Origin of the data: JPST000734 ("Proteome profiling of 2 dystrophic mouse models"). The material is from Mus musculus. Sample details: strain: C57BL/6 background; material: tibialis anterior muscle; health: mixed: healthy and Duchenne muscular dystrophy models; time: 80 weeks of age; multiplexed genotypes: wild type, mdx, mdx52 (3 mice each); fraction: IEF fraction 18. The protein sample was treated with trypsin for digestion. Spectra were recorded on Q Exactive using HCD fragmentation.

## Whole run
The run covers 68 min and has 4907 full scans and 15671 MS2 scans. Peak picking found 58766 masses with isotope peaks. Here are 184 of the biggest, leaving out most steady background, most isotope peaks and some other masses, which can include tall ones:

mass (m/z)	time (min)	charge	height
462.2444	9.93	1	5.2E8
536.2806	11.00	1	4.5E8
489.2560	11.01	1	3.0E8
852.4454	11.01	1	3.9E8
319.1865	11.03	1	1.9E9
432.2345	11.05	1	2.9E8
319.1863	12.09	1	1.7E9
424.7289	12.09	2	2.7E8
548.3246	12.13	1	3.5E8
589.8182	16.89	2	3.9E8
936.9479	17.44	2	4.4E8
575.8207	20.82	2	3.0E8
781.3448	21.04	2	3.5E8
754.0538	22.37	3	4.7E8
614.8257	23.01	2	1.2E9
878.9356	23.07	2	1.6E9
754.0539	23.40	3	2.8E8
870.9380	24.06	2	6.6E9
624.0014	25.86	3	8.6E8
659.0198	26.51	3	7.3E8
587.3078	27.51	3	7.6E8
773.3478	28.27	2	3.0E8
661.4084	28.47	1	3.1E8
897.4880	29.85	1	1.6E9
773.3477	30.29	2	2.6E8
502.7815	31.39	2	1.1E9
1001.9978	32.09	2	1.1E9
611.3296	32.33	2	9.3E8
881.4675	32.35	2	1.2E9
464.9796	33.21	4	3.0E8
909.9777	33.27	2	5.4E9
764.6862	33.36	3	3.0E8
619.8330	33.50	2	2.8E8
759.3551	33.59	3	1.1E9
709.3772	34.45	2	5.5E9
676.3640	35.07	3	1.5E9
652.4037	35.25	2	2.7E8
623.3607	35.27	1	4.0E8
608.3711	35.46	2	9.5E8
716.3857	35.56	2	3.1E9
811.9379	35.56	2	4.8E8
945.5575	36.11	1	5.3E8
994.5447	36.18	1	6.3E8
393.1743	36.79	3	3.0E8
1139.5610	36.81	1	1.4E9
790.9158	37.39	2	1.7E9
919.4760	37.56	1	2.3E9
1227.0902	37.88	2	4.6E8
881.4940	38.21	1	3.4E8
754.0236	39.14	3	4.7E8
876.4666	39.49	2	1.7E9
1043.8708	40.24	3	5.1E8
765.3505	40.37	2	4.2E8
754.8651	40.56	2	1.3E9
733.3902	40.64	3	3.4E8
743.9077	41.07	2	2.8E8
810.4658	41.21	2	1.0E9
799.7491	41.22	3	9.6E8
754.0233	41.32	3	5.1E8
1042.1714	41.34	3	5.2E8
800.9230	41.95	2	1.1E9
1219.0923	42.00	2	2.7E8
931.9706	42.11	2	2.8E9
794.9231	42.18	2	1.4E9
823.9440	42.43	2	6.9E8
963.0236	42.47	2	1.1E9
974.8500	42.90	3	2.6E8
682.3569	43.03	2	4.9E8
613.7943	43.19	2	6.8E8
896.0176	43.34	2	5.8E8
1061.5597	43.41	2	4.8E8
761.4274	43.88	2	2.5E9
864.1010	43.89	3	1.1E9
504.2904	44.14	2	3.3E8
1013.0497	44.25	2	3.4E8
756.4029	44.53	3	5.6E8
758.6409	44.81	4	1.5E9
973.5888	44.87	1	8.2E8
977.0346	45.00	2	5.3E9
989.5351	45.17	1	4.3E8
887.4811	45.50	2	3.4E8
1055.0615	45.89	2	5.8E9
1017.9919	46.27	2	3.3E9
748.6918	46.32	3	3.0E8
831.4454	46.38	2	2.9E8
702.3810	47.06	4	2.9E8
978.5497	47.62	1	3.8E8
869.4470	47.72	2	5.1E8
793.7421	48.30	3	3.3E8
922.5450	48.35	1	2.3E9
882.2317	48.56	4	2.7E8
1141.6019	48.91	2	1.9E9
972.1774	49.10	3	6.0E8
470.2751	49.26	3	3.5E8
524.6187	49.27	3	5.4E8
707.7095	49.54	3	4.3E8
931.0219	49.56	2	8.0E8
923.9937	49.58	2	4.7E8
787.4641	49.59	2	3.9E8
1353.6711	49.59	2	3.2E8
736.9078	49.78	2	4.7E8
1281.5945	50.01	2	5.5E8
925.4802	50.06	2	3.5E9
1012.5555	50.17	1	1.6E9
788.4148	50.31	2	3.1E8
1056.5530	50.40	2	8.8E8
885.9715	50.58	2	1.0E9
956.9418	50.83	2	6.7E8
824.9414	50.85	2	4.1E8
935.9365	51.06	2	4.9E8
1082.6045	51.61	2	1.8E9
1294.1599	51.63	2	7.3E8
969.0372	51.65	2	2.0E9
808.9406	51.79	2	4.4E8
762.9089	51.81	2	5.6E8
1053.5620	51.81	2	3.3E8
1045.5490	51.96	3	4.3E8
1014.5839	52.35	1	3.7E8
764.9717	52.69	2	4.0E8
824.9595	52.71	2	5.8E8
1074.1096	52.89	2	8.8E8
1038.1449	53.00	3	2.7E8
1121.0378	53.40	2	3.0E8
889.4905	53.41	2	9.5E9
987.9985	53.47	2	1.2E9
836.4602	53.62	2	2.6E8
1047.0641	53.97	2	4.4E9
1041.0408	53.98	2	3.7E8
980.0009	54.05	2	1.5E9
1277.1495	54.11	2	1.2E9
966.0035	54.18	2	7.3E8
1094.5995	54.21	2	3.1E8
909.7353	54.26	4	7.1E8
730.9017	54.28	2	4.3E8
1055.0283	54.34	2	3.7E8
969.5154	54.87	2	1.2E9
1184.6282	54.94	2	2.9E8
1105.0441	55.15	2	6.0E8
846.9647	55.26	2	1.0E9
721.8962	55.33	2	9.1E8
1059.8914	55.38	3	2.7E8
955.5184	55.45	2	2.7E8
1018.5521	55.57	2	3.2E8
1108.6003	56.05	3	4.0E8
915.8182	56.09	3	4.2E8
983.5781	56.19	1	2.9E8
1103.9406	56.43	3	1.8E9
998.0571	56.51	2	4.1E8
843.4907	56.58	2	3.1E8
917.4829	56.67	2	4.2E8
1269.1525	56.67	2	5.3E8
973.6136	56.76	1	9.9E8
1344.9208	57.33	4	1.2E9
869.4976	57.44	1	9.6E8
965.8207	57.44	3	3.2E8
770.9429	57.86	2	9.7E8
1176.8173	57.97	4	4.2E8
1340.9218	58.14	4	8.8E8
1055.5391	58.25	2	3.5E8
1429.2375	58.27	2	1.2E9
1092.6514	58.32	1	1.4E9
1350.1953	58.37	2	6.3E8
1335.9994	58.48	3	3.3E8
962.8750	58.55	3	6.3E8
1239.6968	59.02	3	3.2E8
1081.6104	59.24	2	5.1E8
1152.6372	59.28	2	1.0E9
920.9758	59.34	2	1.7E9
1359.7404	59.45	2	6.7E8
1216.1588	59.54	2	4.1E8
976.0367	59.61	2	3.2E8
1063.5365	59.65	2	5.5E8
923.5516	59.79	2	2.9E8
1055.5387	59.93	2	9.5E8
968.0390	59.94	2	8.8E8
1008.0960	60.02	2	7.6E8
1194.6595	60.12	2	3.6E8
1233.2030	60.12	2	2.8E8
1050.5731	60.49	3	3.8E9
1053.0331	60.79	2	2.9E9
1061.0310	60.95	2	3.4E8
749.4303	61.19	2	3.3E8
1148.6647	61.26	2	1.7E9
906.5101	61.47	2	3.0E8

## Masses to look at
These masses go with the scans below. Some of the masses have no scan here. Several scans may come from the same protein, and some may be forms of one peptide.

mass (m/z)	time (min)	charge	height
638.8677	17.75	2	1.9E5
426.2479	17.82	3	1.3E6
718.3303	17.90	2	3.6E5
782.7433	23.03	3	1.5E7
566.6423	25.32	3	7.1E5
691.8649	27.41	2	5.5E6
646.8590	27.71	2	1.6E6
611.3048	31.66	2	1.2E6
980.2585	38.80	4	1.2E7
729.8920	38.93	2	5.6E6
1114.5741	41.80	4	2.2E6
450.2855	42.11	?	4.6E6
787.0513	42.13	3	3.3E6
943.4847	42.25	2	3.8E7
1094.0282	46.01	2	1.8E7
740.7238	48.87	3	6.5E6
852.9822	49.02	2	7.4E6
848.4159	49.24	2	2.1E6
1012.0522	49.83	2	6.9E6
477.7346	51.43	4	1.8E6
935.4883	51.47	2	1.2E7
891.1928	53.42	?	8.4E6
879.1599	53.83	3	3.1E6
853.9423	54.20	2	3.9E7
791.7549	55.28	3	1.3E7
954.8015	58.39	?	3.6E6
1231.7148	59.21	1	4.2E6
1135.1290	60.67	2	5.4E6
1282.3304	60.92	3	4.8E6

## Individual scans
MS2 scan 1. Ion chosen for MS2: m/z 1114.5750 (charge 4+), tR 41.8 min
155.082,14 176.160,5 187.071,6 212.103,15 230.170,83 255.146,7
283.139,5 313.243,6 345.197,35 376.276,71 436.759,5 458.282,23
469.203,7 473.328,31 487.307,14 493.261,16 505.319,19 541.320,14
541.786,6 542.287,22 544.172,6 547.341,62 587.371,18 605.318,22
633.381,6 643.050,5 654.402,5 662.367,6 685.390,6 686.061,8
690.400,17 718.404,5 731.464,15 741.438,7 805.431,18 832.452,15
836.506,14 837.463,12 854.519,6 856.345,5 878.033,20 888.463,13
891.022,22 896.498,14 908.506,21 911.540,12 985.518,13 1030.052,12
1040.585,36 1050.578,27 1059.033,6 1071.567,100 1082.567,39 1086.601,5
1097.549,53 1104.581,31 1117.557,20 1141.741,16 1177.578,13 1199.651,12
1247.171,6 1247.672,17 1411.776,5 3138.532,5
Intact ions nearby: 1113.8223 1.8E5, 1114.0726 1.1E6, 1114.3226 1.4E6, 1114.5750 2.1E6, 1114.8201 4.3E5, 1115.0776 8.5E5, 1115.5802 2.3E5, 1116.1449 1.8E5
Likeliest peptide: [+229.1629]-DIM[+15.9949]LSLGEPGGAGENGESPPEDEK[+229.1629]K[+229.1629]EPPPEDGNK[+229.1629] selected as M+3
Probability: 0.80
Not ruled out: [+229.1629]-DIM[+15.9949]LSLGEPGGAGEN[+0.9840]GESPPEDEK[+229.1629]K[+229.1629]EPPPEDGNK[+229.1629] selected as M+2 (confidence 0.10)
Assigned peaks for the first candidate: 376.276: y1 +K[+229.1629], 547.341: y3 +GN, 662.367: y4 +D, 888.463: y6 +PE, 985.518: y7 +P, 493.261: y7++, 1082.567: y8 +P, 541.786: y8++, 1247.171: y16++, 345.197: b1 +[+229.1629]-D, 458.282: b2 +I, 605.318: b3 +M[+15.9949], 718.404: b4 +L, 805.431: b5 +S, 1104.581: b8 +LGE, 541.320: b3-CH4SO, 654.402: b4-CH4SO, 741.438: b5-CH4SO, 854.519: b6-CH4SO, 911.540: b7-CH4SO, 1040.585: b8-CH4SO, 212.103: int PGG, 283.139: int PGGA, 469.203: int PGGAGE, 230.170: tag ion, 542.287: y8++ 13C, 1247.672: y16++ 13C

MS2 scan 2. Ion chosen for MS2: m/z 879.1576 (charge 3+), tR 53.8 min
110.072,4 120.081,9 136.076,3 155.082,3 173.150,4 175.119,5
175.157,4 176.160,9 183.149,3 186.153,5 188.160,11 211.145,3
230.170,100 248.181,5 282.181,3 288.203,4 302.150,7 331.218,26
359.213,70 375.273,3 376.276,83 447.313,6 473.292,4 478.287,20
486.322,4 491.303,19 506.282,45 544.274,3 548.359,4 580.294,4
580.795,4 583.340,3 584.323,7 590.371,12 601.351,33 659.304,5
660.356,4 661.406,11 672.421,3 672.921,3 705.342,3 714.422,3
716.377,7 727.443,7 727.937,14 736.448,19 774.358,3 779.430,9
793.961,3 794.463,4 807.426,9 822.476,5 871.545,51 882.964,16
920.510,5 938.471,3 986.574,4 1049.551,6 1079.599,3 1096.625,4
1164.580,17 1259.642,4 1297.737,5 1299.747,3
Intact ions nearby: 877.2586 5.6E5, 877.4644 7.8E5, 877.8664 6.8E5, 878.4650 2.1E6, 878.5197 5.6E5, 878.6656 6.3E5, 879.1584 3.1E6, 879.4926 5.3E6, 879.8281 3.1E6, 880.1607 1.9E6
Likeliest peptide: [+229.1629]-EFPGFLEN[+0.9840]QK[+229.1629]DPLAVDK[+229.1629]
Probability: 0.99
Assigned peaks: 376.276: y1 +K[+229.1629], 491.303: y2 +D, 590.371: y3 +V, 661.406: y4 +A, 871.545: y6 +PL, 986.574: y7 +D, 672.421: y8++ +K[+229.1629], 736.448: y9++ +Q, 793.961: y10++ +N[+0.9840], 359.213: b1 +[+229.1629]-E, 506.282: b2 +F, 660.356: b4 +PG, 807.426: b5 +F, 920.510: b6 +L, 1049.551: b7 +E, 1164.580: b8 +N[+0.9840], 882.964: b11++ +QK[+229.1629]D, 473.292: y2-H2O, 727.443: y9-H2O++, 727.937: y9-NH3++, 331.218: a1, 478.287: a2, 779.430: a5, 155.082: int PG, 183.149: int PL-CO, 211.145: int PL, 282.181: int PLA, 302.150: int FPG, 486.322: int QK[+229.1629], 544.274: int PGFLE, 601.351: int N[+0.9840]QK[+229.1629], 659.304: int PGFLEN[+0.9840], 716.377: int N[+0.9840]QK[+229.1629]D, 120.081: F immonium, 230.170: tag ion, 672.921: y8++ 13C, 794.463: y10++ 13C

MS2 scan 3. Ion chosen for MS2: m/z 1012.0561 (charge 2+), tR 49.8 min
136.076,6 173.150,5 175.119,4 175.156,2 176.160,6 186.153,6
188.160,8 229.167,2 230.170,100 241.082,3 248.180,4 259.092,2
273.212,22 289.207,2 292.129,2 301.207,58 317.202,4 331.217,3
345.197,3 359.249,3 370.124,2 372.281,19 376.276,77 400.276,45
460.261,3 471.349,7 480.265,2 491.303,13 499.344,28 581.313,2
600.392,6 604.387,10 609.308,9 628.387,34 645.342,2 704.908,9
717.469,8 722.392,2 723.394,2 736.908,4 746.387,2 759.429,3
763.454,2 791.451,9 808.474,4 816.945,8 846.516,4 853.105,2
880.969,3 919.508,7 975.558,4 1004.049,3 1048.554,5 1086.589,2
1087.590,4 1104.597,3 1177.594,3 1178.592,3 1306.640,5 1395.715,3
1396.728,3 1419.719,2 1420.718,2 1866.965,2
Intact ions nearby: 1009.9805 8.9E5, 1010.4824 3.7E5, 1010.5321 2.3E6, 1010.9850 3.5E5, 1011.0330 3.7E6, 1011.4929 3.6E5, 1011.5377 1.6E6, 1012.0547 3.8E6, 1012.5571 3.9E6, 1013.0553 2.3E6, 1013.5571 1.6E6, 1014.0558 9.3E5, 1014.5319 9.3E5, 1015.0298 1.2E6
Likeliest peptide: [+229.1629]-AVVEYQEEELLDK[+229.1629]
Probability: 0.99
Assigned peaks: 376.276: y1 +K[+229.1629], 491.303: y2 +D, 604.387: y3 +L, 717.469: y4 +L, 846.516: y5 +E, 975.558: y6 +E, 1104.597: y7 +E, 1395.715: y9 +YQ, 301.207: b1 +[+229.1629]-A, 400.276: b2 +V, 499.344: b3 +V, 628.387: b4 +E, 791.451: b5 +Y, 919.508: b6 +Q, 1048.554: b7 +E, 1177.594: b8 +E, 1306.640: b9 +E, 1419.719: b10 +L, 359.249: y1-NH3, 1086.589: y7-H2O, 273.212: a1, 372.281: a2, 471.349: a3, 600.392: a4, 763.454: a5, 241.082: int EE-H2O, 259.092: int EE, 292.129: int YQ, 136.076: Y immonium, 230.170: tag ion, 1178.592: b8 13C, 1396.728: y9 13C, 1420.718: b10 13C

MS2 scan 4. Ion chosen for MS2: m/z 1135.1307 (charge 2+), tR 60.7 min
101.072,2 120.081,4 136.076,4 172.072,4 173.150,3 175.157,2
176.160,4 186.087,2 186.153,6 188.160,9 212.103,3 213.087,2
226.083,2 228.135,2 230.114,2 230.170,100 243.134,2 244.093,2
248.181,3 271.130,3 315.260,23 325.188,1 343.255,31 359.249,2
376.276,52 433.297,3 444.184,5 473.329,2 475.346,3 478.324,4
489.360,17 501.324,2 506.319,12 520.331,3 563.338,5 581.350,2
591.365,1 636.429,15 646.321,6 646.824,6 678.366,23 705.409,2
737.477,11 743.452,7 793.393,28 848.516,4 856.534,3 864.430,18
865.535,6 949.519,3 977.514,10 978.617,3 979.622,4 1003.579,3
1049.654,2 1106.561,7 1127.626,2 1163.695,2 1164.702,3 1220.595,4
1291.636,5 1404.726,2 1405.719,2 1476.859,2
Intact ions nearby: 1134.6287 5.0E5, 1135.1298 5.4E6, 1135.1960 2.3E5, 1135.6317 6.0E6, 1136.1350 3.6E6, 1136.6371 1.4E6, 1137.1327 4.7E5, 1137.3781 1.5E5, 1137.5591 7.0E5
Likeliest peptide: [+229.1629]-LYGDDALENALQTFIK[+229.1629]
Probability: 0.99
Assigned peaks: 376.276: y1 +K[+229.1629], 489.360: y2 +I, 636.429: y3 +F, 737.477: y4 +T, 865.535: y5 +Q, 978.617: y6 +L, 1049.654: y7 +A, 1163.695: y8 +N, 1476.859: y11 +ALE, 343.255: b1 +[+229.1629]-L, 506.319: b2 +Y, 563.338: b3 +G, 678.366: b4 +D, 793.393: b5 +D, 864.430: b6 +A, 977.514: b7 +L, 1106.561: b8 +E, 1220.595: b9 +N, 1291.636: b10 +A, 1404.726: b11 +L, 359.249: y1-NH3, 848.516: y5-NH3, 315.260: a1, 478.324: a2, 949.519: a7, 186.087: int NA, 212.103: int QT-H2O, 226.083: int EN-H2O, 230.114: int QT, 243.134: int LE, 244.093: int EN, 101.072: Q immonium, 120.081: F immonium, 136.076: Y immonium, 230.170: tag ion, 979.622: y6 13C, 1164.702: y8 13C, 1405.719: b11 13C

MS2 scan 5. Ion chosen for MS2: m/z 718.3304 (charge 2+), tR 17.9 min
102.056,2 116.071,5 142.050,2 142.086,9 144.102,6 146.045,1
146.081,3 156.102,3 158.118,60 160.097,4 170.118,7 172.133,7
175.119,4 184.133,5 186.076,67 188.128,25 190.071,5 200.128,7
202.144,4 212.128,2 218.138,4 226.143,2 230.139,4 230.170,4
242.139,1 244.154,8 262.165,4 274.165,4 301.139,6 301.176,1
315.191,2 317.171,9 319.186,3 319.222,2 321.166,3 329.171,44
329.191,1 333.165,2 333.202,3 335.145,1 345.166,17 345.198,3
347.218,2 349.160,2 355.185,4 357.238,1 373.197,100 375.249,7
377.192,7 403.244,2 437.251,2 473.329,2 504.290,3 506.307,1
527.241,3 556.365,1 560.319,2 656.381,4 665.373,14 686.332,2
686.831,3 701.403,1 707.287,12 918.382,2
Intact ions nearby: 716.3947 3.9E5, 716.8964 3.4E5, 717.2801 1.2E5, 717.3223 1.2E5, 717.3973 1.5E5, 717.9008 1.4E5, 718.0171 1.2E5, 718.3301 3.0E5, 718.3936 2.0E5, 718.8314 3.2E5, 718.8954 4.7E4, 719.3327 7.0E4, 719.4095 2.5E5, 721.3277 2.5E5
Likeliest peptide: [+229.1629]-DC[+57.0215]SDPNPM[+15.9949]VR
Probability: 0.90
Assigned peaks: 175.119: y1 +R, 345.198: b1 +[+229.1629]-D, 707.287: b4 +C[+57.0215]SD, 918.382: b6 +PN, 665.373: y6-CH4SO, 686.332: precursor-CH4SO++, 230.170: tag ion, 686.831: precursor-CH4SO++ 13C

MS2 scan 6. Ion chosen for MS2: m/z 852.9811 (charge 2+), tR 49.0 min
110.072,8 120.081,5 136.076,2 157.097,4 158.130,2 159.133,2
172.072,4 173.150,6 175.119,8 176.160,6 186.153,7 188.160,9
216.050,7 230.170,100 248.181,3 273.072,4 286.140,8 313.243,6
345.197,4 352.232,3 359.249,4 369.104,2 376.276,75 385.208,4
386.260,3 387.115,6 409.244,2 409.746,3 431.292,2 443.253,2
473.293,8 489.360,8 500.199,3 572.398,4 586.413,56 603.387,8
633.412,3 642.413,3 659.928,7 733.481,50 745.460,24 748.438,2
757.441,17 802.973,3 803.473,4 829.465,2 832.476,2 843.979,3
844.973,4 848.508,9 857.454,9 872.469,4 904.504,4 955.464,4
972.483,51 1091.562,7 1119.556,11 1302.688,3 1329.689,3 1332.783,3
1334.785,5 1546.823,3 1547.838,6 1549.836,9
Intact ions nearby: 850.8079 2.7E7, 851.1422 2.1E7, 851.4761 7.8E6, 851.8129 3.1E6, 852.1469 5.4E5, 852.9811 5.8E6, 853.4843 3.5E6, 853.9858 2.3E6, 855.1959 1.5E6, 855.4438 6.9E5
Likeliest peptide: [+229.1629]-DGNLK[+100.0160]DFPIK[+229.1629]
Probability: 0.85
Not ruled out: anything else (confidence 0.15)
Assigned peaks: 376.276: y1 +K[+229.1629], 489.360: y2 +I, 586.413: y3 +P, 733.481: y4 +F, 848.508: y5 +D, 345.197: b1 +[+229.1629]-D, 857.454: b5, 972.483: b6 +D, 1119.556: b7 +F, 1329.689: b9 +PI, 359.249: y1-NH3, 955.464: b6-NH3, 829.465: a5, 1091.562: a7, 843.979: precursor-H2O++, 172.072: int GN, 120.081: F immonium, 230.170: tag ion

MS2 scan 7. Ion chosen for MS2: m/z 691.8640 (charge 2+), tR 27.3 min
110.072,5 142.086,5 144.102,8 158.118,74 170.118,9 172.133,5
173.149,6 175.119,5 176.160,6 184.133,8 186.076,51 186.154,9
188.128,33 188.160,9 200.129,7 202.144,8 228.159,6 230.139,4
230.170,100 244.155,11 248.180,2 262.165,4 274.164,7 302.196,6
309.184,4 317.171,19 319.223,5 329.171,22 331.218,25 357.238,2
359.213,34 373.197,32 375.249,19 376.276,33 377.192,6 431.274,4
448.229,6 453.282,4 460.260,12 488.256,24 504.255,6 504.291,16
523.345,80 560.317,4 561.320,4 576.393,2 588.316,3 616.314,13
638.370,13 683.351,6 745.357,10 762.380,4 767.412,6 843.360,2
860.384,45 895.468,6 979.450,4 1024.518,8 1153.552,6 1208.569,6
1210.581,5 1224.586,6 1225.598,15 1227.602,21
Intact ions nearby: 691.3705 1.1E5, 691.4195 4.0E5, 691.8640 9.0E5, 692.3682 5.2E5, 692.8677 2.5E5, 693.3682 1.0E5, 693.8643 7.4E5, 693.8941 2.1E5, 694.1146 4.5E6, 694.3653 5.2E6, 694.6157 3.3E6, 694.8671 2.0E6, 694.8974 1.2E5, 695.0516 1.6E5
Likeliest peptide: [+229.1629]-EQ[+0.9840]QEDFK[+229.1629]
Probability: 0.99
Assigned peaks: 376.276: y1 +K[+229.1629], 523.345: y2 +F, 638.370: y3 +D, 767.412: y4 +E, 895.468: y5 +Q, 1024.518: y6 +Q[+0.9840], 359.213: b1 +[+229.1629]-E, 488.256: b2 +Q[+0.9840], 616.314: b3 +Q, 745.357: b4 +E, 860.384: b5 +D, 843.360: b5-NH3, 331.218: a1, 460.260: a2, 588.316: a3, 683.351: precursor-NH3++, 230.170: tag ion

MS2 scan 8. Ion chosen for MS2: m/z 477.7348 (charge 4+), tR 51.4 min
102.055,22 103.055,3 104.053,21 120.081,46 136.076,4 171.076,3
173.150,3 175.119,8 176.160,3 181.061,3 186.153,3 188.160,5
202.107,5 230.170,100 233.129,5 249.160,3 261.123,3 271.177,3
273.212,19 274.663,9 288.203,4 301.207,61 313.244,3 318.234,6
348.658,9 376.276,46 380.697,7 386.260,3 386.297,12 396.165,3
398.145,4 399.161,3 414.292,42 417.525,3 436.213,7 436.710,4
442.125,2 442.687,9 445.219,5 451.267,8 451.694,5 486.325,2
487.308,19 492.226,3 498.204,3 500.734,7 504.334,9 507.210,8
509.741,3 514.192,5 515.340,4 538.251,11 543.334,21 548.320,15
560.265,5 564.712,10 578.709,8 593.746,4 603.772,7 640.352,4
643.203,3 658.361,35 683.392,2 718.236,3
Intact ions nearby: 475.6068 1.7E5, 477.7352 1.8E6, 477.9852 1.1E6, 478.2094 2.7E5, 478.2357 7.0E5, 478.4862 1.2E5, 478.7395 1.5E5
Likeliest peptide: [+229.1629]-AIEDMTEEAFQK[+229.1629] + a calcium ion in place of two protons (+37.947 Da) (site open)
Probability: 0.90
Assigned peaks: 376.276: y1 +K[+229.1629], 504.334: y2 +Q, 445.219: y5++ +E[+37.9469]AF, 509.741: y6++ +E, 560.265: y7++ +T, 301.207: b1 +[+229.1629]-A, 414.292: b2 +I, 543.334: b3 +E, 658.361: b4 +D, 486.325: y2-H2O, 487.308: y2-NH3, 436.213: y5-H2O++, 436.710: y5-NH3++, 500.734: y6-H2O++, 640.352: b4-H2O, 273.212: a1, 386.297: a2, 515.340: a3, 102.055: E immonium, 104.053: M immonium, 120.081: F immonium, 230.170: tag ion

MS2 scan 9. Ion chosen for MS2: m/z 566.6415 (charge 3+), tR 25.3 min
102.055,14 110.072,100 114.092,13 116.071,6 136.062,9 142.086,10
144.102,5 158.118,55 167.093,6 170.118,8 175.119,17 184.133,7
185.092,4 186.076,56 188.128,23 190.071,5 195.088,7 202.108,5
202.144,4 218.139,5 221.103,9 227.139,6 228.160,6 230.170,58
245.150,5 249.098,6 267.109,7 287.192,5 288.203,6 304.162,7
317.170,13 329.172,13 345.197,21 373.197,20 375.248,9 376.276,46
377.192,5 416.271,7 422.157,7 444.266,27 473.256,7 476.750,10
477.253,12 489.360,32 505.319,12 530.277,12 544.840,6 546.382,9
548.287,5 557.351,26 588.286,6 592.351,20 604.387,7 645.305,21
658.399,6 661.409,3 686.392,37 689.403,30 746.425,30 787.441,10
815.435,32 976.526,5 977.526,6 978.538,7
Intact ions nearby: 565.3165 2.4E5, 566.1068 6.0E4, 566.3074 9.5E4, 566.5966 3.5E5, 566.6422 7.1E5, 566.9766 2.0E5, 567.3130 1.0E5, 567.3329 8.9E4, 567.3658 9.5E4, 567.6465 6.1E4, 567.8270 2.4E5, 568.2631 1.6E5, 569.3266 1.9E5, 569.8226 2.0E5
Likeliest peptide: [+229.1629]-DVIEEHGPSEK[+229.1629]
Probability: 0.99
Assigned peaks: 376.276: y1 +K[+229.1629], 505.319: y2 +E, 592.351: y3 +S, 689.403: y4 +P, 746.425: y5 +G, 345.197: b1 +[+229.1629]-D, 444.266: b2 +V, 557.351: b3 +I, 686.392: b4 +E, 815.435: b5 +E, 476.750: b6++ +H, 416.271: a2, 658.399: a4, 787.441: a5, 167.093: int HG-CO, 185.092: int PS, 195.088: int HG, 249.098: int EH-H2O, 267.109: int EH, 102.055: E immonium, 110.072: H immonium, 230.170: tag ion, 477.253: b6++ 13C

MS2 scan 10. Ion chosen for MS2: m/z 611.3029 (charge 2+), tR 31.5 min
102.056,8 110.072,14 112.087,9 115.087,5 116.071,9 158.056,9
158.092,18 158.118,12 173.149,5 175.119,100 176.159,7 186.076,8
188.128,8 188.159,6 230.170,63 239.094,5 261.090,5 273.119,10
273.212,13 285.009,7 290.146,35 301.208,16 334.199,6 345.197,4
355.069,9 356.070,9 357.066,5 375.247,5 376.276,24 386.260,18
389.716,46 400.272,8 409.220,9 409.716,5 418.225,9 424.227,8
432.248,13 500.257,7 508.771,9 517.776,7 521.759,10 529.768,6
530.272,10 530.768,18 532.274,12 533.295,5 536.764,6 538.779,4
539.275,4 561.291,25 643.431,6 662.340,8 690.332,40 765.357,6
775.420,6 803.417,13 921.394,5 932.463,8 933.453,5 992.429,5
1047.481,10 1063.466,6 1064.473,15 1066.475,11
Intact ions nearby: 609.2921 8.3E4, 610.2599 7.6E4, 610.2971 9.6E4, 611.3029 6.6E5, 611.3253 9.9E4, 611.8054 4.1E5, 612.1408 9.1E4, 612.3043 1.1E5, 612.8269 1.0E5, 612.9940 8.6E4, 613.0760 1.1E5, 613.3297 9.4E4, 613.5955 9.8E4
Likeliest peptide: [+229.1629]-AMEELEDR
Probability: 0.99
Assigned peaks: 175.119: y1 +R, 290.146: y2 +D, 532.274: y4 +LE, 921.394: y7 +MEE, 301.208: b1 +[+229.1629]-A, 432.248: b2 +M, 561.291: b3 +E, 690.332: b4 +E, 803.417: b5 +L, 932.463: b6 +E, 1047.481: b7 +D, 158.092: y1-NH3, 273.119: y2-NH3, 273.212: a1, 533.295: a3, 662.340: a4, 775.420: a5, 102.056: E immonium, 112.087: R-NH3 immonium, 230.170: tag ion

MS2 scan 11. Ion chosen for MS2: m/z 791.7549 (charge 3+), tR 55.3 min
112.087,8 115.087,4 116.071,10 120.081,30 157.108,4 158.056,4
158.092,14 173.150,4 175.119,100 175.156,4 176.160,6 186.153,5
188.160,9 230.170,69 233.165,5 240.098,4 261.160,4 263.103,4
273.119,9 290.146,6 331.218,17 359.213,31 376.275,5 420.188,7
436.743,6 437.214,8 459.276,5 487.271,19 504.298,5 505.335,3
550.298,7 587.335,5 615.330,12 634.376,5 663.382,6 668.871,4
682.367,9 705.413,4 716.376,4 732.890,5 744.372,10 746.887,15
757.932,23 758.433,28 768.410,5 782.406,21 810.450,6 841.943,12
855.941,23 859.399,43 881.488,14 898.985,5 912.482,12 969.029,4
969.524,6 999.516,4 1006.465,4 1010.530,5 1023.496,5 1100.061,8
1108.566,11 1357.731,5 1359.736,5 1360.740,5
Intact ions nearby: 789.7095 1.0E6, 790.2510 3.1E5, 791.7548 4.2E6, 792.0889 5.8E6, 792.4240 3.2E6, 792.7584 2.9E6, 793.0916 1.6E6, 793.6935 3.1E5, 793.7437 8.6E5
Likeliest peptide: [+229.1629]-EQQEDFK[+229.1629]EAFLLFDR
Probability: 0.99
Assigned peaks: 175.119: y1 +R, 290.146: y2 +D, 437.214: y3 +F, 550.298: y4 +L, 663.382: y5 +L, 810.450: y6 +F, 881.488: y7 +A, 1010.530: y8 +E, 757.932: y10++ +FK[+229.1629], 359.213: b1 +[+229.1629]-E, 487.271: b2 +Q, 615.330: b3 +Q, 744.372: b4 +E, 859.399: b5 +D, 1006.465: b6 +F, 682.367: b7++ +K[+229.1629], 746.887: b8++ +E, 782.406: b9++ +A, 855.941: b10++ +F, 912.482: b11++ +L, 969.029: b12++ +L, 157.108: y1-H2O, 158.092: y1-NH3, 273.119: y2-NH3, 420.188: y3-NH3, 999.516: y14-NH3++, 331.218: a1, 459.276: a2, 587.335: a3, 716.376: a4, 233.165: int FL-CO, 261.160: int FL, 263.103: int DF, 505.335: int FK[+229.1629], 634.376: int FK[+229.1629]E, 705.413: int FK[+229.1629]EA, 112.087: R-NH3 immonium, 120.081: F immonium, 230.170: tag ion, 758.433: y10++ 13C, 969.524: b12++ 13C

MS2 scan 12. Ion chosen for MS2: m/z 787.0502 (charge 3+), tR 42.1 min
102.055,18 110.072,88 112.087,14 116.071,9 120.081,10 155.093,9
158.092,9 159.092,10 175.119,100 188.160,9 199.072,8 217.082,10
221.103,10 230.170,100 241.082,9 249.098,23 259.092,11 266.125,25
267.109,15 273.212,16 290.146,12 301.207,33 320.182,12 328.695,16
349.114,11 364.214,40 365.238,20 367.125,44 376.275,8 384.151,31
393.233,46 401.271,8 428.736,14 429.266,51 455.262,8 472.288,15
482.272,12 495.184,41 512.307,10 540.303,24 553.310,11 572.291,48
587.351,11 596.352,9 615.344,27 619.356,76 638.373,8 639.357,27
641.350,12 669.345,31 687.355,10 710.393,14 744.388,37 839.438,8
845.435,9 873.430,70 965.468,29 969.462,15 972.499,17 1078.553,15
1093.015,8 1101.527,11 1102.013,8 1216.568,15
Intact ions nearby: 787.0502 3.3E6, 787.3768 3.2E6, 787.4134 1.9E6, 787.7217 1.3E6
Likeliest peptide: [+229.1629]-AQWEEVEDASEEAPLRDR
Probability: 0.99
Assigned peaks: 175.119: y1 +R, 290.146: y2 +D, 328.695: y5++ +PLR, 364.214: y6++ +A, 428.736: y7++ +E, 572.291: y10++ +ASE, 301.207: b1 +[+229.1629]-A, 429.266: b2 +Q, 615.344: b3 +W, 744.388: b4 +E, 873.430: b5 +E, 972.499: b6 +V, 1216.568: b8 +ED, 1093.015: b17++, 158.092: y1-NH3, 638.373: y5-H2O, 639.357: y5-NH3, 320.182: y5-NH3++, 710.393: y6-NH3, 839.438: y7-NH3, 273.212: a1, 401.271: a2, 587.351: a3, 845.435: a5, 199.072: int SE-H2O, 217.082: int SE, 241.082: int EE-H2O, 259.092: int EE, 482.272: int PLRD, 102.055: E immonium, 112.087: R-NH3 immonium, 159.092: W immonium, 230.170: tag ion

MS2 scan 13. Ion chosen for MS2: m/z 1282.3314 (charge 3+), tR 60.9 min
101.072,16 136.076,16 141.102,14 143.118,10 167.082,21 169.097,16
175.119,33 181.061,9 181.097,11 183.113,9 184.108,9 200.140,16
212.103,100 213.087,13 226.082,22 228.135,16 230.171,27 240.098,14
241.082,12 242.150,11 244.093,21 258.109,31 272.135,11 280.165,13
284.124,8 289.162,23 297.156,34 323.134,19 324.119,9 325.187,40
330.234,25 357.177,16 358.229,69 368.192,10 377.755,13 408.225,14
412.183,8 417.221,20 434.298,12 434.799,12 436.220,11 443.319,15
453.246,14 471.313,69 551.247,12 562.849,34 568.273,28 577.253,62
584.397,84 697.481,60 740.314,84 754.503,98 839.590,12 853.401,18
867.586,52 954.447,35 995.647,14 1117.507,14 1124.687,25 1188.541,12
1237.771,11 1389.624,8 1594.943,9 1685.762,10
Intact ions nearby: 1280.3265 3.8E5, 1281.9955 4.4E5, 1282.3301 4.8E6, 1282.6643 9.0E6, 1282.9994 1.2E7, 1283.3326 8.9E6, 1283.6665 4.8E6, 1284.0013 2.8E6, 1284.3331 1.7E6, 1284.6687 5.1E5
Likeliest peptide: [+229.1629]-QILLGIQELLNEPNIQDPAQAEAYTIYC[+57.0215]QNR
Probability: 0.99
Assigned peaks: 175.119: y1 +R, 289.162: y2 +N, 417.221: y3 +Q, 577.253: y4 +C[+57.0215], 740.314: y5 +Y, 853.401: y6 +I, 954.447: y7 +T, 1117.507: y8 +Y, 1188.541: y9 +A, 358.229: b1 +[+229.1629]-Q, 471.313: b2 +I, 584.397: b3 +L, 697.481: b4 +L, 754.503: b5 +G, 867.586: b6 +I, 995.647: b7 +Q, 1124.687: b8 +E, 1237.771: b9 +L, 272.135: y2-NH3, 330.234: a1, 443.319: a2, 839.590: a6, 141.102: int PA-CO, 169.097: int PA, 184.108: int PN-CO, 200.140: int LN-CO, 212.103: int PN, 213.087: int DP, 226.082: int NE-H2O, 228.135: int LN, 240.098: int QE-H2O, 242.150: int IQ, 244.093: int NE, 258.109: int QE, 284.124: int DPA, 297.156: int PAQ, 325.187: int PNI, 357.177: int LNE, 368.192: int PAQA, 412.183: int QDPA, 453.246: int PNIQ, 568.273: int PNIQD, 101.072: Q immonium, 136.076: Y immonium, 230.171: tag ion

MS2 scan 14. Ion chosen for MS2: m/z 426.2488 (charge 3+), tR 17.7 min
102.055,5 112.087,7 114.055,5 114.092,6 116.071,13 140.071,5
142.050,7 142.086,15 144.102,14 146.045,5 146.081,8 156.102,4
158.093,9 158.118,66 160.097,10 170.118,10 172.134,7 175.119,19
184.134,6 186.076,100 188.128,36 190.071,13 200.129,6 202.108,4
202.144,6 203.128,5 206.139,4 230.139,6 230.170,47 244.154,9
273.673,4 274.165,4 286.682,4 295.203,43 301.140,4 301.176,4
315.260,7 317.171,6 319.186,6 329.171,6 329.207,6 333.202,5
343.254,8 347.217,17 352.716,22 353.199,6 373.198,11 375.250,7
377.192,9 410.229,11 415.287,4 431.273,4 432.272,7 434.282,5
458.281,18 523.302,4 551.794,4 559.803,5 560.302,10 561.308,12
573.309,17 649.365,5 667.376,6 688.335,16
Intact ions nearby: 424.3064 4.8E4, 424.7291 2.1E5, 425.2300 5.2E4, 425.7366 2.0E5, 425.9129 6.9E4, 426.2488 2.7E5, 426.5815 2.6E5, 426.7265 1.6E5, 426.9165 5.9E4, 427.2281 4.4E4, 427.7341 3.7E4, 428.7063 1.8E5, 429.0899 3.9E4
Likeliest peptide: [+229.1629]-IDDDK[+229.1629]GR
Probability: 0.99
Assigned peaks: 175.119: y1 +R, 295.203: y3++ +K[+229.1629]G, 352.716: y4++ +D, 410.229: y5++ +D, 343.254: b1 +[+229.1629]-I, 458.281: b2 +D, 573.309: b3 +D, 688.335: b4 +D, 523.302: b5++ +K[+229.1629], 158.093: y1-NH3, 315.260: a1, 112.087: R-NH3 immonium, 230.170: tag ion

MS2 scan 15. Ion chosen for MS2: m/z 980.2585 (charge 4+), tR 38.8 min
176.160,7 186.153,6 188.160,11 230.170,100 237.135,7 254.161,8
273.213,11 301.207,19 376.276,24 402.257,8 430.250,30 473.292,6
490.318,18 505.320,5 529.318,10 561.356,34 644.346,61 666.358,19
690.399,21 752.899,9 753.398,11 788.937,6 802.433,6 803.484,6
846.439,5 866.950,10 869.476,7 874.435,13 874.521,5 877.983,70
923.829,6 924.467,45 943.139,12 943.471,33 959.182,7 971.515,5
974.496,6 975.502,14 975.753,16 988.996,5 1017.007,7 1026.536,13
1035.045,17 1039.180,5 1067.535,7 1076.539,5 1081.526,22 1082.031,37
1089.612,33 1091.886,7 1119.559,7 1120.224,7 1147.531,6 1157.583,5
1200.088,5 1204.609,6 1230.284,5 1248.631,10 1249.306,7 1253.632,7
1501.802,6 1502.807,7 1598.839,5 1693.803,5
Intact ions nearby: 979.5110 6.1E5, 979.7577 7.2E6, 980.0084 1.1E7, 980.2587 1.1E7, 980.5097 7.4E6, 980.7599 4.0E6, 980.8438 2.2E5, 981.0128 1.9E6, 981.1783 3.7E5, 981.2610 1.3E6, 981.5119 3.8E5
Likeliest peptide: [+229.1629]-AEVDTESGEK[+229.1629]VEDQGEPRPSLDAGSAIEANK[+229.1629] selected as M+2
Probability: 0.99
Assigned peaks: 376.276: y1 +K[+229.1629], 490.318: y2 +N, 561.356: y3 +A, 690.399: y4 +E, 803.484: y5 +I, 874.521: y6 +A, 1089.612: y9 +AGS, 1501.802: y13, 877.983: y15++ +PR, 1035.045: y18++ +QGE, 923.829: y22+++, 301.207: b1 +[+229.1629]-A, 430.250: b2 +E, 529.318: b3 +V, 644.346: b4 +D, 874.435: b6 +TE, 1147.531: b9 +SGE, 752.899: b10++ +K[+229.1629], 802.433: b11++ +V, 866.950: b12++ +E, 924.467: b13++ +D, 1017.007: b15++ +QG, 1081.526: b16++ +E, 943.139: b22+++, 473.292: y2-NH3, 869.476: y15-NH3++, 1026.536: y18-NH3++, 273.213: a1, 402.257: a2, 846.439: a6, 975.502: precursor-NH3++++, 254.161: int PR, 666.358: int PRPSLD, 230.170: tag ion, 753.398: b10++ 13C, 943.471: b22+++ 13C, 975.753: precursor-NH3++++ 13C, 1082.031: b16++ 13C, 1502.807: y13 13C

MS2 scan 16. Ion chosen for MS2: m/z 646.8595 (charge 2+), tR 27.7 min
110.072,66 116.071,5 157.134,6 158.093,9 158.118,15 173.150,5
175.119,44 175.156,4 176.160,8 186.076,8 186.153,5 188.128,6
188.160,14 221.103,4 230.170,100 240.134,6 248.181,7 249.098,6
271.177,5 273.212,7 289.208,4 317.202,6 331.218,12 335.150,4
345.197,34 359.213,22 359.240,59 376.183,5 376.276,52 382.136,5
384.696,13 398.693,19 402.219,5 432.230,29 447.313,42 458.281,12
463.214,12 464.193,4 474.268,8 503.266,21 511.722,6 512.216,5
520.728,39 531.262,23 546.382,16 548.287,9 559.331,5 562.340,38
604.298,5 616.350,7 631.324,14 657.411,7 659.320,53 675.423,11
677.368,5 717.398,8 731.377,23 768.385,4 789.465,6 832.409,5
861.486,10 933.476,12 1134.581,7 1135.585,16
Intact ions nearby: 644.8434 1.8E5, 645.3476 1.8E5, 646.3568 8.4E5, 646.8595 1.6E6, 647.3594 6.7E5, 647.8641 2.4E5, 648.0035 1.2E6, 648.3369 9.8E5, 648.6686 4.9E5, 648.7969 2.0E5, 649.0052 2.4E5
Likeliest peptide: [+229.1629]-SDALDGEK[+229.1629]
Probability: 0.99
Assigned peaks: 376.276: y1 +K[+229.1629], 562.340: y3 +GE, 677.368: y4 +D, 861.486: y6 +AL, 317.202: b1 +[+229.1629]-S, 432.230: b2 +D, 503.266: b3 +A, 616.350: b4 +L, 731.377: b5 +D, 289.208: a1, 230.170: tag ion

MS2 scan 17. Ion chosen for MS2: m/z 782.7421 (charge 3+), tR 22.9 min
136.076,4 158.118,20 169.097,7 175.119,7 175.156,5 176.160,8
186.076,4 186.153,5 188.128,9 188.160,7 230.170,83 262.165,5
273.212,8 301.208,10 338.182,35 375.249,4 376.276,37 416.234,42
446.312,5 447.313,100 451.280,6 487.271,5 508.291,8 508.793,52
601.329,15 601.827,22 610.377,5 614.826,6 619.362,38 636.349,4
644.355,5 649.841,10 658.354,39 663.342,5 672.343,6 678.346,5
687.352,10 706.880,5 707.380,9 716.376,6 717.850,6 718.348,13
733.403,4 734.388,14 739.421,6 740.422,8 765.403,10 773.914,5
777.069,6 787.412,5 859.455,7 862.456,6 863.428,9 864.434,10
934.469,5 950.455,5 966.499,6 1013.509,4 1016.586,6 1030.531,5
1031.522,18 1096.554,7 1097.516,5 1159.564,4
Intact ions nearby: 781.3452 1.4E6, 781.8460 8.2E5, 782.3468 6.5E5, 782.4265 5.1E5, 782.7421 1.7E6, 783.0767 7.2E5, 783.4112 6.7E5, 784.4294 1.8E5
Likeliest peptide: [+229.1629]-ADAGK[+229.1629]DANNPAEN[+0.9840]GDAK[+229.1629]
Probability: 0.99
Assigned peaks: 376.276: y1 +K[+229.1629], 447.313: y2 +A, 619.362: y4 +GD, 734.388: y5 +N[+0.9840], 863.428: y6 +E, 934.469: y7 +A, 1031.522: y8 +P, 301.208: b1 +[+229.1629]-A, 416.234: b2 +D, 487.271: b3 +A, 451.280: b5++ +GK[+229.1629], 1016.586: b6 +D, 508.793: b6++, 601.329: b8++ +AN, 658.354: b9++ +N, 706.880: b10++ +P, 864.434: b13++ +AEN[+0.9840], 950.455: b15++ +GD, 716.376: y5-H2O, 1013.509: y8-H2O, 649.841: b9-NH3++, 273.212: a1, 777.069: precursor-NH3+++, 169.097: int PA, 230.170: tag ion, 601.827: b8++ 13C, 707.380: b10++ 13C

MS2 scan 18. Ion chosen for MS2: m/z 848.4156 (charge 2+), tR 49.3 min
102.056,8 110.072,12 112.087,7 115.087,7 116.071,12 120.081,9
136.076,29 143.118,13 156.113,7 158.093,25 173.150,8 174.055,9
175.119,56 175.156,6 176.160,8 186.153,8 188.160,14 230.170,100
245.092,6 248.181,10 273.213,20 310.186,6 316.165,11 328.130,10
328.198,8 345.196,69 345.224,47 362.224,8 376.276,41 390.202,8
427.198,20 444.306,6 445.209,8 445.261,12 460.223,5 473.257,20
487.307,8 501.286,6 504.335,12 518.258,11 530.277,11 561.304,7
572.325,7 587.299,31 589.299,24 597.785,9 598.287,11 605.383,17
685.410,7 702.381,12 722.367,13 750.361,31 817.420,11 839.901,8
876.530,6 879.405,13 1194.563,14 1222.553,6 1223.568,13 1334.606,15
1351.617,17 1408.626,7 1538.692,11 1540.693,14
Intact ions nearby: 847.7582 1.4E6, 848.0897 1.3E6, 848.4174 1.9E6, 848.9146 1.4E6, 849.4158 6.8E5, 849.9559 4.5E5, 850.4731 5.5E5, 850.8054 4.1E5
Likeliest peptide: [+229.1629]-DQGGYED[-18.0106]FVEGLR
Probability: 0.55
Not ruled out: [+229.1629]-DQGGYEDFVE[-18.0106]GLR (confidence 0.30); anything else (confidence 0.15)
Assigned peaks for the first candidate: 175.119: y1 +R, 345.224: y3 +GL, 817.420: y7, 1223.568: y11, 345.196: b1 +[+229.1629]-D, 473.257: b2 +Q, 530.277: b3 +G, 587.299: b4 +G, 750.361: b5 +Y, 879.405: b6 +E, 1222.553: b9 +D[-18.0106]FV, 1408.626: b11 +EG, 158.093: y1-NH3, 328.198: y3-NH3, 1334.606: y12-NH3, 445.261: a2, 722.367: a5, 1194.563: a9, 839.901: precursor-NH3++, 245.092: int D[-18.0106]F, 102.056: E immonium, 112.087: R-NH3 immonium, 120.081: F immonium, 136.076: Y immonium, 230.170: tag ion

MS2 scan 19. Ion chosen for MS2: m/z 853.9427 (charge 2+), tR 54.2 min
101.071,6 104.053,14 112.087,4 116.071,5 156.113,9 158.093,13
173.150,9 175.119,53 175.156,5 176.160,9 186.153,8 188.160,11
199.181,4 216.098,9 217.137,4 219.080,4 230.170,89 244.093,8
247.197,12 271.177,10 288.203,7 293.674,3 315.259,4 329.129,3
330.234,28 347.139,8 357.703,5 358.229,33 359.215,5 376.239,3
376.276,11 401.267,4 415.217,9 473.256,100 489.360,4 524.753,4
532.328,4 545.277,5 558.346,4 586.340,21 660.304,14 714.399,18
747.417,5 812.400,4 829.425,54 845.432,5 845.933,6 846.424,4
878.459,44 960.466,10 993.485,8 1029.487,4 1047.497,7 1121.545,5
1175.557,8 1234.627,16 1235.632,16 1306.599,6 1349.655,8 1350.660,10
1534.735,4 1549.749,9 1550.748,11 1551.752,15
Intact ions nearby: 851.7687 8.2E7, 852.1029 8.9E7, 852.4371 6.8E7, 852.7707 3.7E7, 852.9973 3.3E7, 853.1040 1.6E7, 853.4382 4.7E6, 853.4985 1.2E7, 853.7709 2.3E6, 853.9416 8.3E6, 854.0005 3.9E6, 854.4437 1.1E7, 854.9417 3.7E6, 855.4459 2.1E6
Likeliest peptide: [+229.1629]-QDLQDMSQMILR
Probability: 0.99
Assigned peaks: 175.119: y1 +R, 288.203: y2 +L, 532.328: y4 +MI, 747.417: y6 +SQ, 878.459: y7 +M, 993.485: y8 +D, 1121.545: y9 +Q, 1234.627: y10 +L, 1349.655: y11 +D, 358.229: b1 +[+229.1629]-Q, 473.256: b2 +D, 586.340: b3 +L, 714.399: b4 +Q, 829.425: b5 +D, 960.466: b6 +M, 1047.497: b7 +S, 1175.557: b8 +Q, 1306.599: b9 +M, 158.093: y1-NH3, 271.177: y2-NH3, 812.400: b5-NH3, 1029.487: b7-H2O, 330.234: a1, 558.346: a3, 845.432: precursor-NH3++, 216.098: int SQ, 219.080: int MS, 244.093: int QD, 329.129: int MSQ-H2O, 347.139: int MSQ, 101.071: Q immonium, 104.053: M immonium, 112.087: R-NH3 immonium, 230.170: tag ion, 845.933: precursor-NH3++ 13C, 1235.632: y10 13C, 1350.660: y11 13C

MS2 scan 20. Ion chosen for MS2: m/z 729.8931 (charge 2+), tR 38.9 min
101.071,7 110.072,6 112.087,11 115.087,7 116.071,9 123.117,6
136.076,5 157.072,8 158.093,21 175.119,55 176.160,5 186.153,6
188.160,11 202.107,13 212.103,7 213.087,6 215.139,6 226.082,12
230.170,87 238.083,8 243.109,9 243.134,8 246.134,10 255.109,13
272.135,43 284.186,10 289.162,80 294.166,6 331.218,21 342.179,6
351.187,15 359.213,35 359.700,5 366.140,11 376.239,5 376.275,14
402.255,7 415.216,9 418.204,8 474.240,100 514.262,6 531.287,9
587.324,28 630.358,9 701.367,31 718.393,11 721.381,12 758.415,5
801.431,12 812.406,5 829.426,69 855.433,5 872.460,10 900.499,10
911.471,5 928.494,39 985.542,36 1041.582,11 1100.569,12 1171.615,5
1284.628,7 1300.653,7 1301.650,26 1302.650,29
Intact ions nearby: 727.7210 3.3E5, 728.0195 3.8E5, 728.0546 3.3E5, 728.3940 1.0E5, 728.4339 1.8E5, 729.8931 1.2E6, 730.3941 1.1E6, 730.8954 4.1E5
Likeliest peptide: [+229.1629]-EDLNQVIENR
Probability: 0.99
Assigned peaks: 175.119: y1 +R, 289.162: y2 +N, 418.204: y3 +E, 531.287: y4 +I, 630.358: y5 +V, 758.415: y6 +Q, 872.460: y7 +N, 985.542: y8 +L, 1100.569: y9 +D, 359.213: b1 +[+229.1629]-E, 474.240: b2 +D, 587.324: b3 +L, 701.367: b4 +N, 829.426: b5 +Q, 928.494: b6 +V, 1041.582: b7 +I, 158.093: y1-NH3, 272.135: y2-NH3, 514.262: y4-NH3, 855.433: y7-NH3, 812.406: b5-NH3, 911.471: b6-NH3, 331.218: a1, 801.431: a5, 900.499: a6, 721.381: precursor-NH3++, 215.139: int IE-CO, 243.109: int NQ, 243.134: int IE, 342.179: int NQV, 101.071: Q immonium, 112.087: R-NH3 immonium, 230.170: tag ion

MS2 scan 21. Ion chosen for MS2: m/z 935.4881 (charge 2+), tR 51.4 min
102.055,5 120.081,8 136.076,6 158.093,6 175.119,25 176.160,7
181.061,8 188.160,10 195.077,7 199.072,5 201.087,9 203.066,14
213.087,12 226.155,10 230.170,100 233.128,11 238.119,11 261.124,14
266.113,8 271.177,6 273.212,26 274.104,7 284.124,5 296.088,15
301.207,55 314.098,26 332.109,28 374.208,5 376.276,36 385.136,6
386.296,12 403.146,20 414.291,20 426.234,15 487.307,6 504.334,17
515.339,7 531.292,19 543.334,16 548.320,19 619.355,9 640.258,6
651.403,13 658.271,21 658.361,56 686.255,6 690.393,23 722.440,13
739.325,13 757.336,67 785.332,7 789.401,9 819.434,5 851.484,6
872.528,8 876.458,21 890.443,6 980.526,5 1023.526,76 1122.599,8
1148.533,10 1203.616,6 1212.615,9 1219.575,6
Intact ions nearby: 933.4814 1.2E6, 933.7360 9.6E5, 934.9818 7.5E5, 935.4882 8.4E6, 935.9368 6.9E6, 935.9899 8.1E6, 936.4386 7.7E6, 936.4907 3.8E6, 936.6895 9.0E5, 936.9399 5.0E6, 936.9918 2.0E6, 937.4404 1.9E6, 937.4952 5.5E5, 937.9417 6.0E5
Against scan 8, the neutral mass is about 37.95 Da lighter. The peaks in common include scan 8's b1, b2, b3, b4, y1 and y2.
Likeliest peptide: [+229.1629]-AIEDMTEEAFQK[+229.1629]
Probability: 0.99
Assigned peaks: 376.276: y1 +K[+229.1629], 504.334: y2 +Q, 651.403: y3 +F, 722.440: y4 +A, 851.484: y5 +E, 980.526: y6 +E, 1212.615: y8 +MT, 301.207: b1 +[+229.1629]-A, 414.291: b2 +I, 543.334: b3 +E, 658.361: b4 +D, 789.401: b5 +M, 890.443: b6 +T, 1148.533: b8 +EE, 1219.575: b9 +A, 487.307: y2-NH3, 273.212: a1, 386.296: a2, 515.339: a3, 102.055: E immonium, 120.081: F immonium, 230.170: tag ion

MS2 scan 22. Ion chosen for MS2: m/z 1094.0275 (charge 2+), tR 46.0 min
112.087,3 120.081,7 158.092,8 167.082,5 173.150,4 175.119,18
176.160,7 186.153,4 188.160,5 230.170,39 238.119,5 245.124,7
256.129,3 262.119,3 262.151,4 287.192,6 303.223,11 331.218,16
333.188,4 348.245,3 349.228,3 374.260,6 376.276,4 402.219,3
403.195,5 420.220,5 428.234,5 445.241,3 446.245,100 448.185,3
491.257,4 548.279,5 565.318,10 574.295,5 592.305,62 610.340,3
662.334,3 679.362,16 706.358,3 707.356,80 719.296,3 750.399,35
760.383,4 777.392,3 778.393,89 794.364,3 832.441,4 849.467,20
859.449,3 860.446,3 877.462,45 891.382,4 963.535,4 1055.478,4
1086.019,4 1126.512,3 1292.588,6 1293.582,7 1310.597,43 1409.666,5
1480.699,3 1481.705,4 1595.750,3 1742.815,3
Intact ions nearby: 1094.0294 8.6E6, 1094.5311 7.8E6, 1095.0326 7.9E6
Likeliest peptide: [+229.1629]-TDFNAVPSAFNSDTASASR
Probability: 0.99
Assigned peaks: 175.119: y1 +R, 262.151: y2 +S, 333.188: y3 +A, 420.220: y4 +S, 491.257: y5 +A, 592.305: y6 +T, 794.364: y8 +SD, 1055.478: y10 +FN, 1126.512: y11 +A, 1310.597: y13 +PS, 1409.666: y14 +V, 331.218: b1 +[+229.1629]-T, 446.245: b2 +D, 707.356: b4 +FN, 778.393: b5 +A, 877.462: b6 +V, 1595.750: b13, 158.092: y1-NH3, 245.124: y2-NH3, 403.195: y4-NH3, 574.295: y6-H2O, 891.382: y9-NH3, 1292.588: y13-H2O, 1293.582: y13-NH3, 428.234: b2-H2O, 760.383: b5-H2O, 859.449: b6-H2O, 303.223: a1, 565.318: a3, 679.362: a4, 750.399: a5, 849.467: a6, 238.119: int PSA-H2O, 256.129: int PSA, 262.119: int FN, 448.185: int DFNA, 112.087: R-NH3 immonium, 120.081: F immonium, 230.170: tag ion, 860.446: b6-H2O 13C

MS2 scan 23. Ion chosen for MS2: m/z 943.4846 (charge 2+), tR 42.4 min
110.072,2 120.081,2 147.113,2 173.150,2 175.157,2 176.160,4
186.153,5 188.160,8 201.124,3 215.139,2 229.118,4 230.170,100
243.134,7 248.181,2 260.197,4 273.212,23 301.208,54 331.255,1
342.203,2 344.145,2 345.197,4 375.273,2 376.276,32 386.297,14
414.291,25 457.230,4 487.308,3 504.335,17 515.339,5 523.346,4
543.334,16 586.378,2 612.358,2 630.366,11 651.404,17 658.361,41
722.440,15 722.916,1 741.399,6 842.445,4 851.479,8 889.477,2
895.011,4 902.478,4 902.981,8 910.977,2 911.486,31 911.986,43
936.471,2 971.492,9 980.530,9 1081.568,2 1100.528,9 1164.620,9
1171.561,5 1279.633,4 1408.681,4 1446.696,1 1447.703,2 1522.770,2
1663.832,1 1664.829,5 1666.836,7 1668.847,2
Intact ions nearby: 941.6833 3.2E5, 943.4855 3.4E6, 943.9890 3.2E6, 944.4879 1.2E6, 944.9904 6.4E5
Relative to scan 21, this peptide measures about 15.99 Da heavier. Shared peaks include scan 21's b3, b4, y1, y2, y3, y4, y5 and y6.
Likeliest peptide: [+229.1629]-AIEDM[+15.9949]TEEAFQK[+229.1629]
Probability: 0.99
Assigned peaks: 376.276: y1 +K[+229.1629], 504.335: y2 +Q, 651.404: y3 +F, 722.440: y4 +A, 851.479: y5 +E, 980.530: y6 +E, 1081.568: y7 +T, 301.208: b1 +[+229.1629]-A, 414.291: b2 +I, 543.334: b3 +E, 658.361: b4 +D, 487.308: y2-NH3, 1279.633: y9-CH4SO, 1408.681: y10-CH4SO, 741.399: b5-CH4SO, 842.445: b6-CH4SO, 971.492: b7-CH4SO, 1100.528: b8-CH4SO, 1171.561: b9-CH4SO, 1446.696: b11-CH4SO, 273.212: a1, 386.297: a2, 515.339: a3, 630.366: a4, 911.486: precursor-CH4SO++, 215.139: int IE-CO, 243.134: int IE, 120.081: F immonium, 230.170: tag ion, 911.986: precursor-CH4SO++ 13C, 1447.703: b11-CH4SO 13C

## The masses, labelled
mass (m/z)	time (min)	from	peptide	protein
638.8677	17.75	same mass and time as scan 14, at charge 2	[+229.1629]-IDDDK[+229.1629]GR	Phkb
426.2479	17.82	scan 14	[+229.1629]-IDDDK[+229.1629]GR	Phkb
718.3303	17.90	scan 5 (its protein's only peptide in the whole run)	[+229.1629]-DC[+57.0215]SDPNPM[+15.9949]VR	Ap4b1 (rests on one peptide)
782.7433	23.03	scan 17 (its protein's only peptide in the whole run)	[+229.1629]-ADAGK[+229.1629]DANNPAEN[+0.9840]GDAK[+229.1629]	Hmgn2 (rests on one peptide)
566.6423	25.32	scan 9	[+229.1629]-DVIEEHGPSEK[+229.1629]	Fxr1
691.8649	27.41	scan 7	[+229.1629]-EQ[+0.9840]QEDFK[+229.1629]	Myl1
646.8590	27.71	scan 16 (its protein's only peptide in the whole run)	[+229.1629]-SDALDGEK[+229.1629]	Cd300ld3 (rests on one peptide)
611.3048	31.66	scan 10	[+229.1629]-AMEELEDR	Myof
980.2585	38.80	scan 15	[+229.1629]-AEVDTESGEK[+229.1629]VEDQGEPRPSLDAGSAIEANK[+229.1629] selected as M+2	Srl
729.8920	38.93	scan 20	[+229.1629]-EDLNQVIENR	Srl (or a close relative)
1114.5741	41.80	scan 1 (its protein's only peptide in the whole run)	[+229.1629]-DIM[+15.9949]LSLGEPGGAGENGESPPEDEK[+229.1629]K[+229.1629]EPPPEDGNK[+229.1629] selected as M+3 (uncertain)	Scn4a (rests on one peptide)
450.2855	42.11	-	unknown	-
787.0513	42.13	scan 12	[+229.1629]-AQWEEVEDASEEAPLRDR	Srl
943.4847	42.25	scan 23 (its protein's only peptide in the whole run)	[+229.1629]-AIEDM[+15.9949]TEEAFQK[+229.1629]	Ide (rests on one peptide)
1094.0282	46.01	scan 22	[+229.1629]-TDFNAVPSAFNSDTASASR	Ppp1r3a
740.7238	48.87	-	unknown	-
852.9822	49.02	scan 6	[+229.1629]-DGNLK[+100.0160]DFPIK[+229.1629]	Padi2
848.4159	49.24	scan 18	[+229.1629]-DQGGYED[-18.0106]FVEGLR (site uncertain)	Myl1
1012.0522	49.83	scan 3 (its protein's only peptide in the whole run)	[+229.1629]-AVVEYQEEELLDK[+229.1629]	Ccz1 (rests on one peptide)
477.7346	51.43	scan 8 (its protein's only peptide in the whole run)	[+229.1629]-AIEDMTEEAFQK[+229.1629], carrying a calcium ion in place of two protons (+37.947 Da) at an undetermined site	Ide (rests on one peptide)
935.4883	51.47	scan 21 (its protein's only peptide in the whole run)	[+229.1629]-AIEDMTEEAFQK[+229.1629]	Ide (rests on one peptide)
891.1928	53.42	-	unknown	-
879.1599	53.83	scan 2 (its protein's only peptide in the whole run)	[+229.1629]-EFPGFLEN[+0.9840]QK[+229.1629]DPLAVDK[+229.1629]	S100a10 (rests on one peptide)
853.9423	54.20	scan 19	[+229.1629]-QDLQDMSQMILR	Padi2
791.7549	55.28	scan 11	[+229.1629]-EQQEDFK[+229.1629]EAFLLFDR	Myl1
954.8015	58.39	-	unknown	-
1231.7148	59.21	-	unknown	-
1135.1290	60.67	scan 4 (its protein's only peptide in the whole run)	[+229.1629]-LYGDDALENALQTFIK[+229.1629]	Xpo7 (rests on one peptide)
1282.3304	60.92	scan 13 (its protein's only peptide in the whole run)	[+229.1629]-QILLGIQELLNEPNIQDPAQAEAYTIYC[+57.0215]QNR	Ube2i (rests on one peptide)

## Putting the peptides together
- Scans 6 and 19: 2 peptides of Protein-arginine deiminase type-2 (Padi2, Q08642). These scans cover residues 184-195 and 382-391 of its 673 residues.
- Scans 7, 11 and 18: 3 peptides of Myosin light chain 1/3, skeletal muscle isoform (Myl1, P05977). These scans cover residues 44-58 and 119-131 of its 188 residues.
- Scans 12, 15 and 20: 3 peptides of Isoform 2 of Sarcalumenin (Srl, Q7TQ48-1). These scans cover residues 298-328, 455-472 and 753-762 of its 910 residues. 1 of the peptides could also come from a close relative.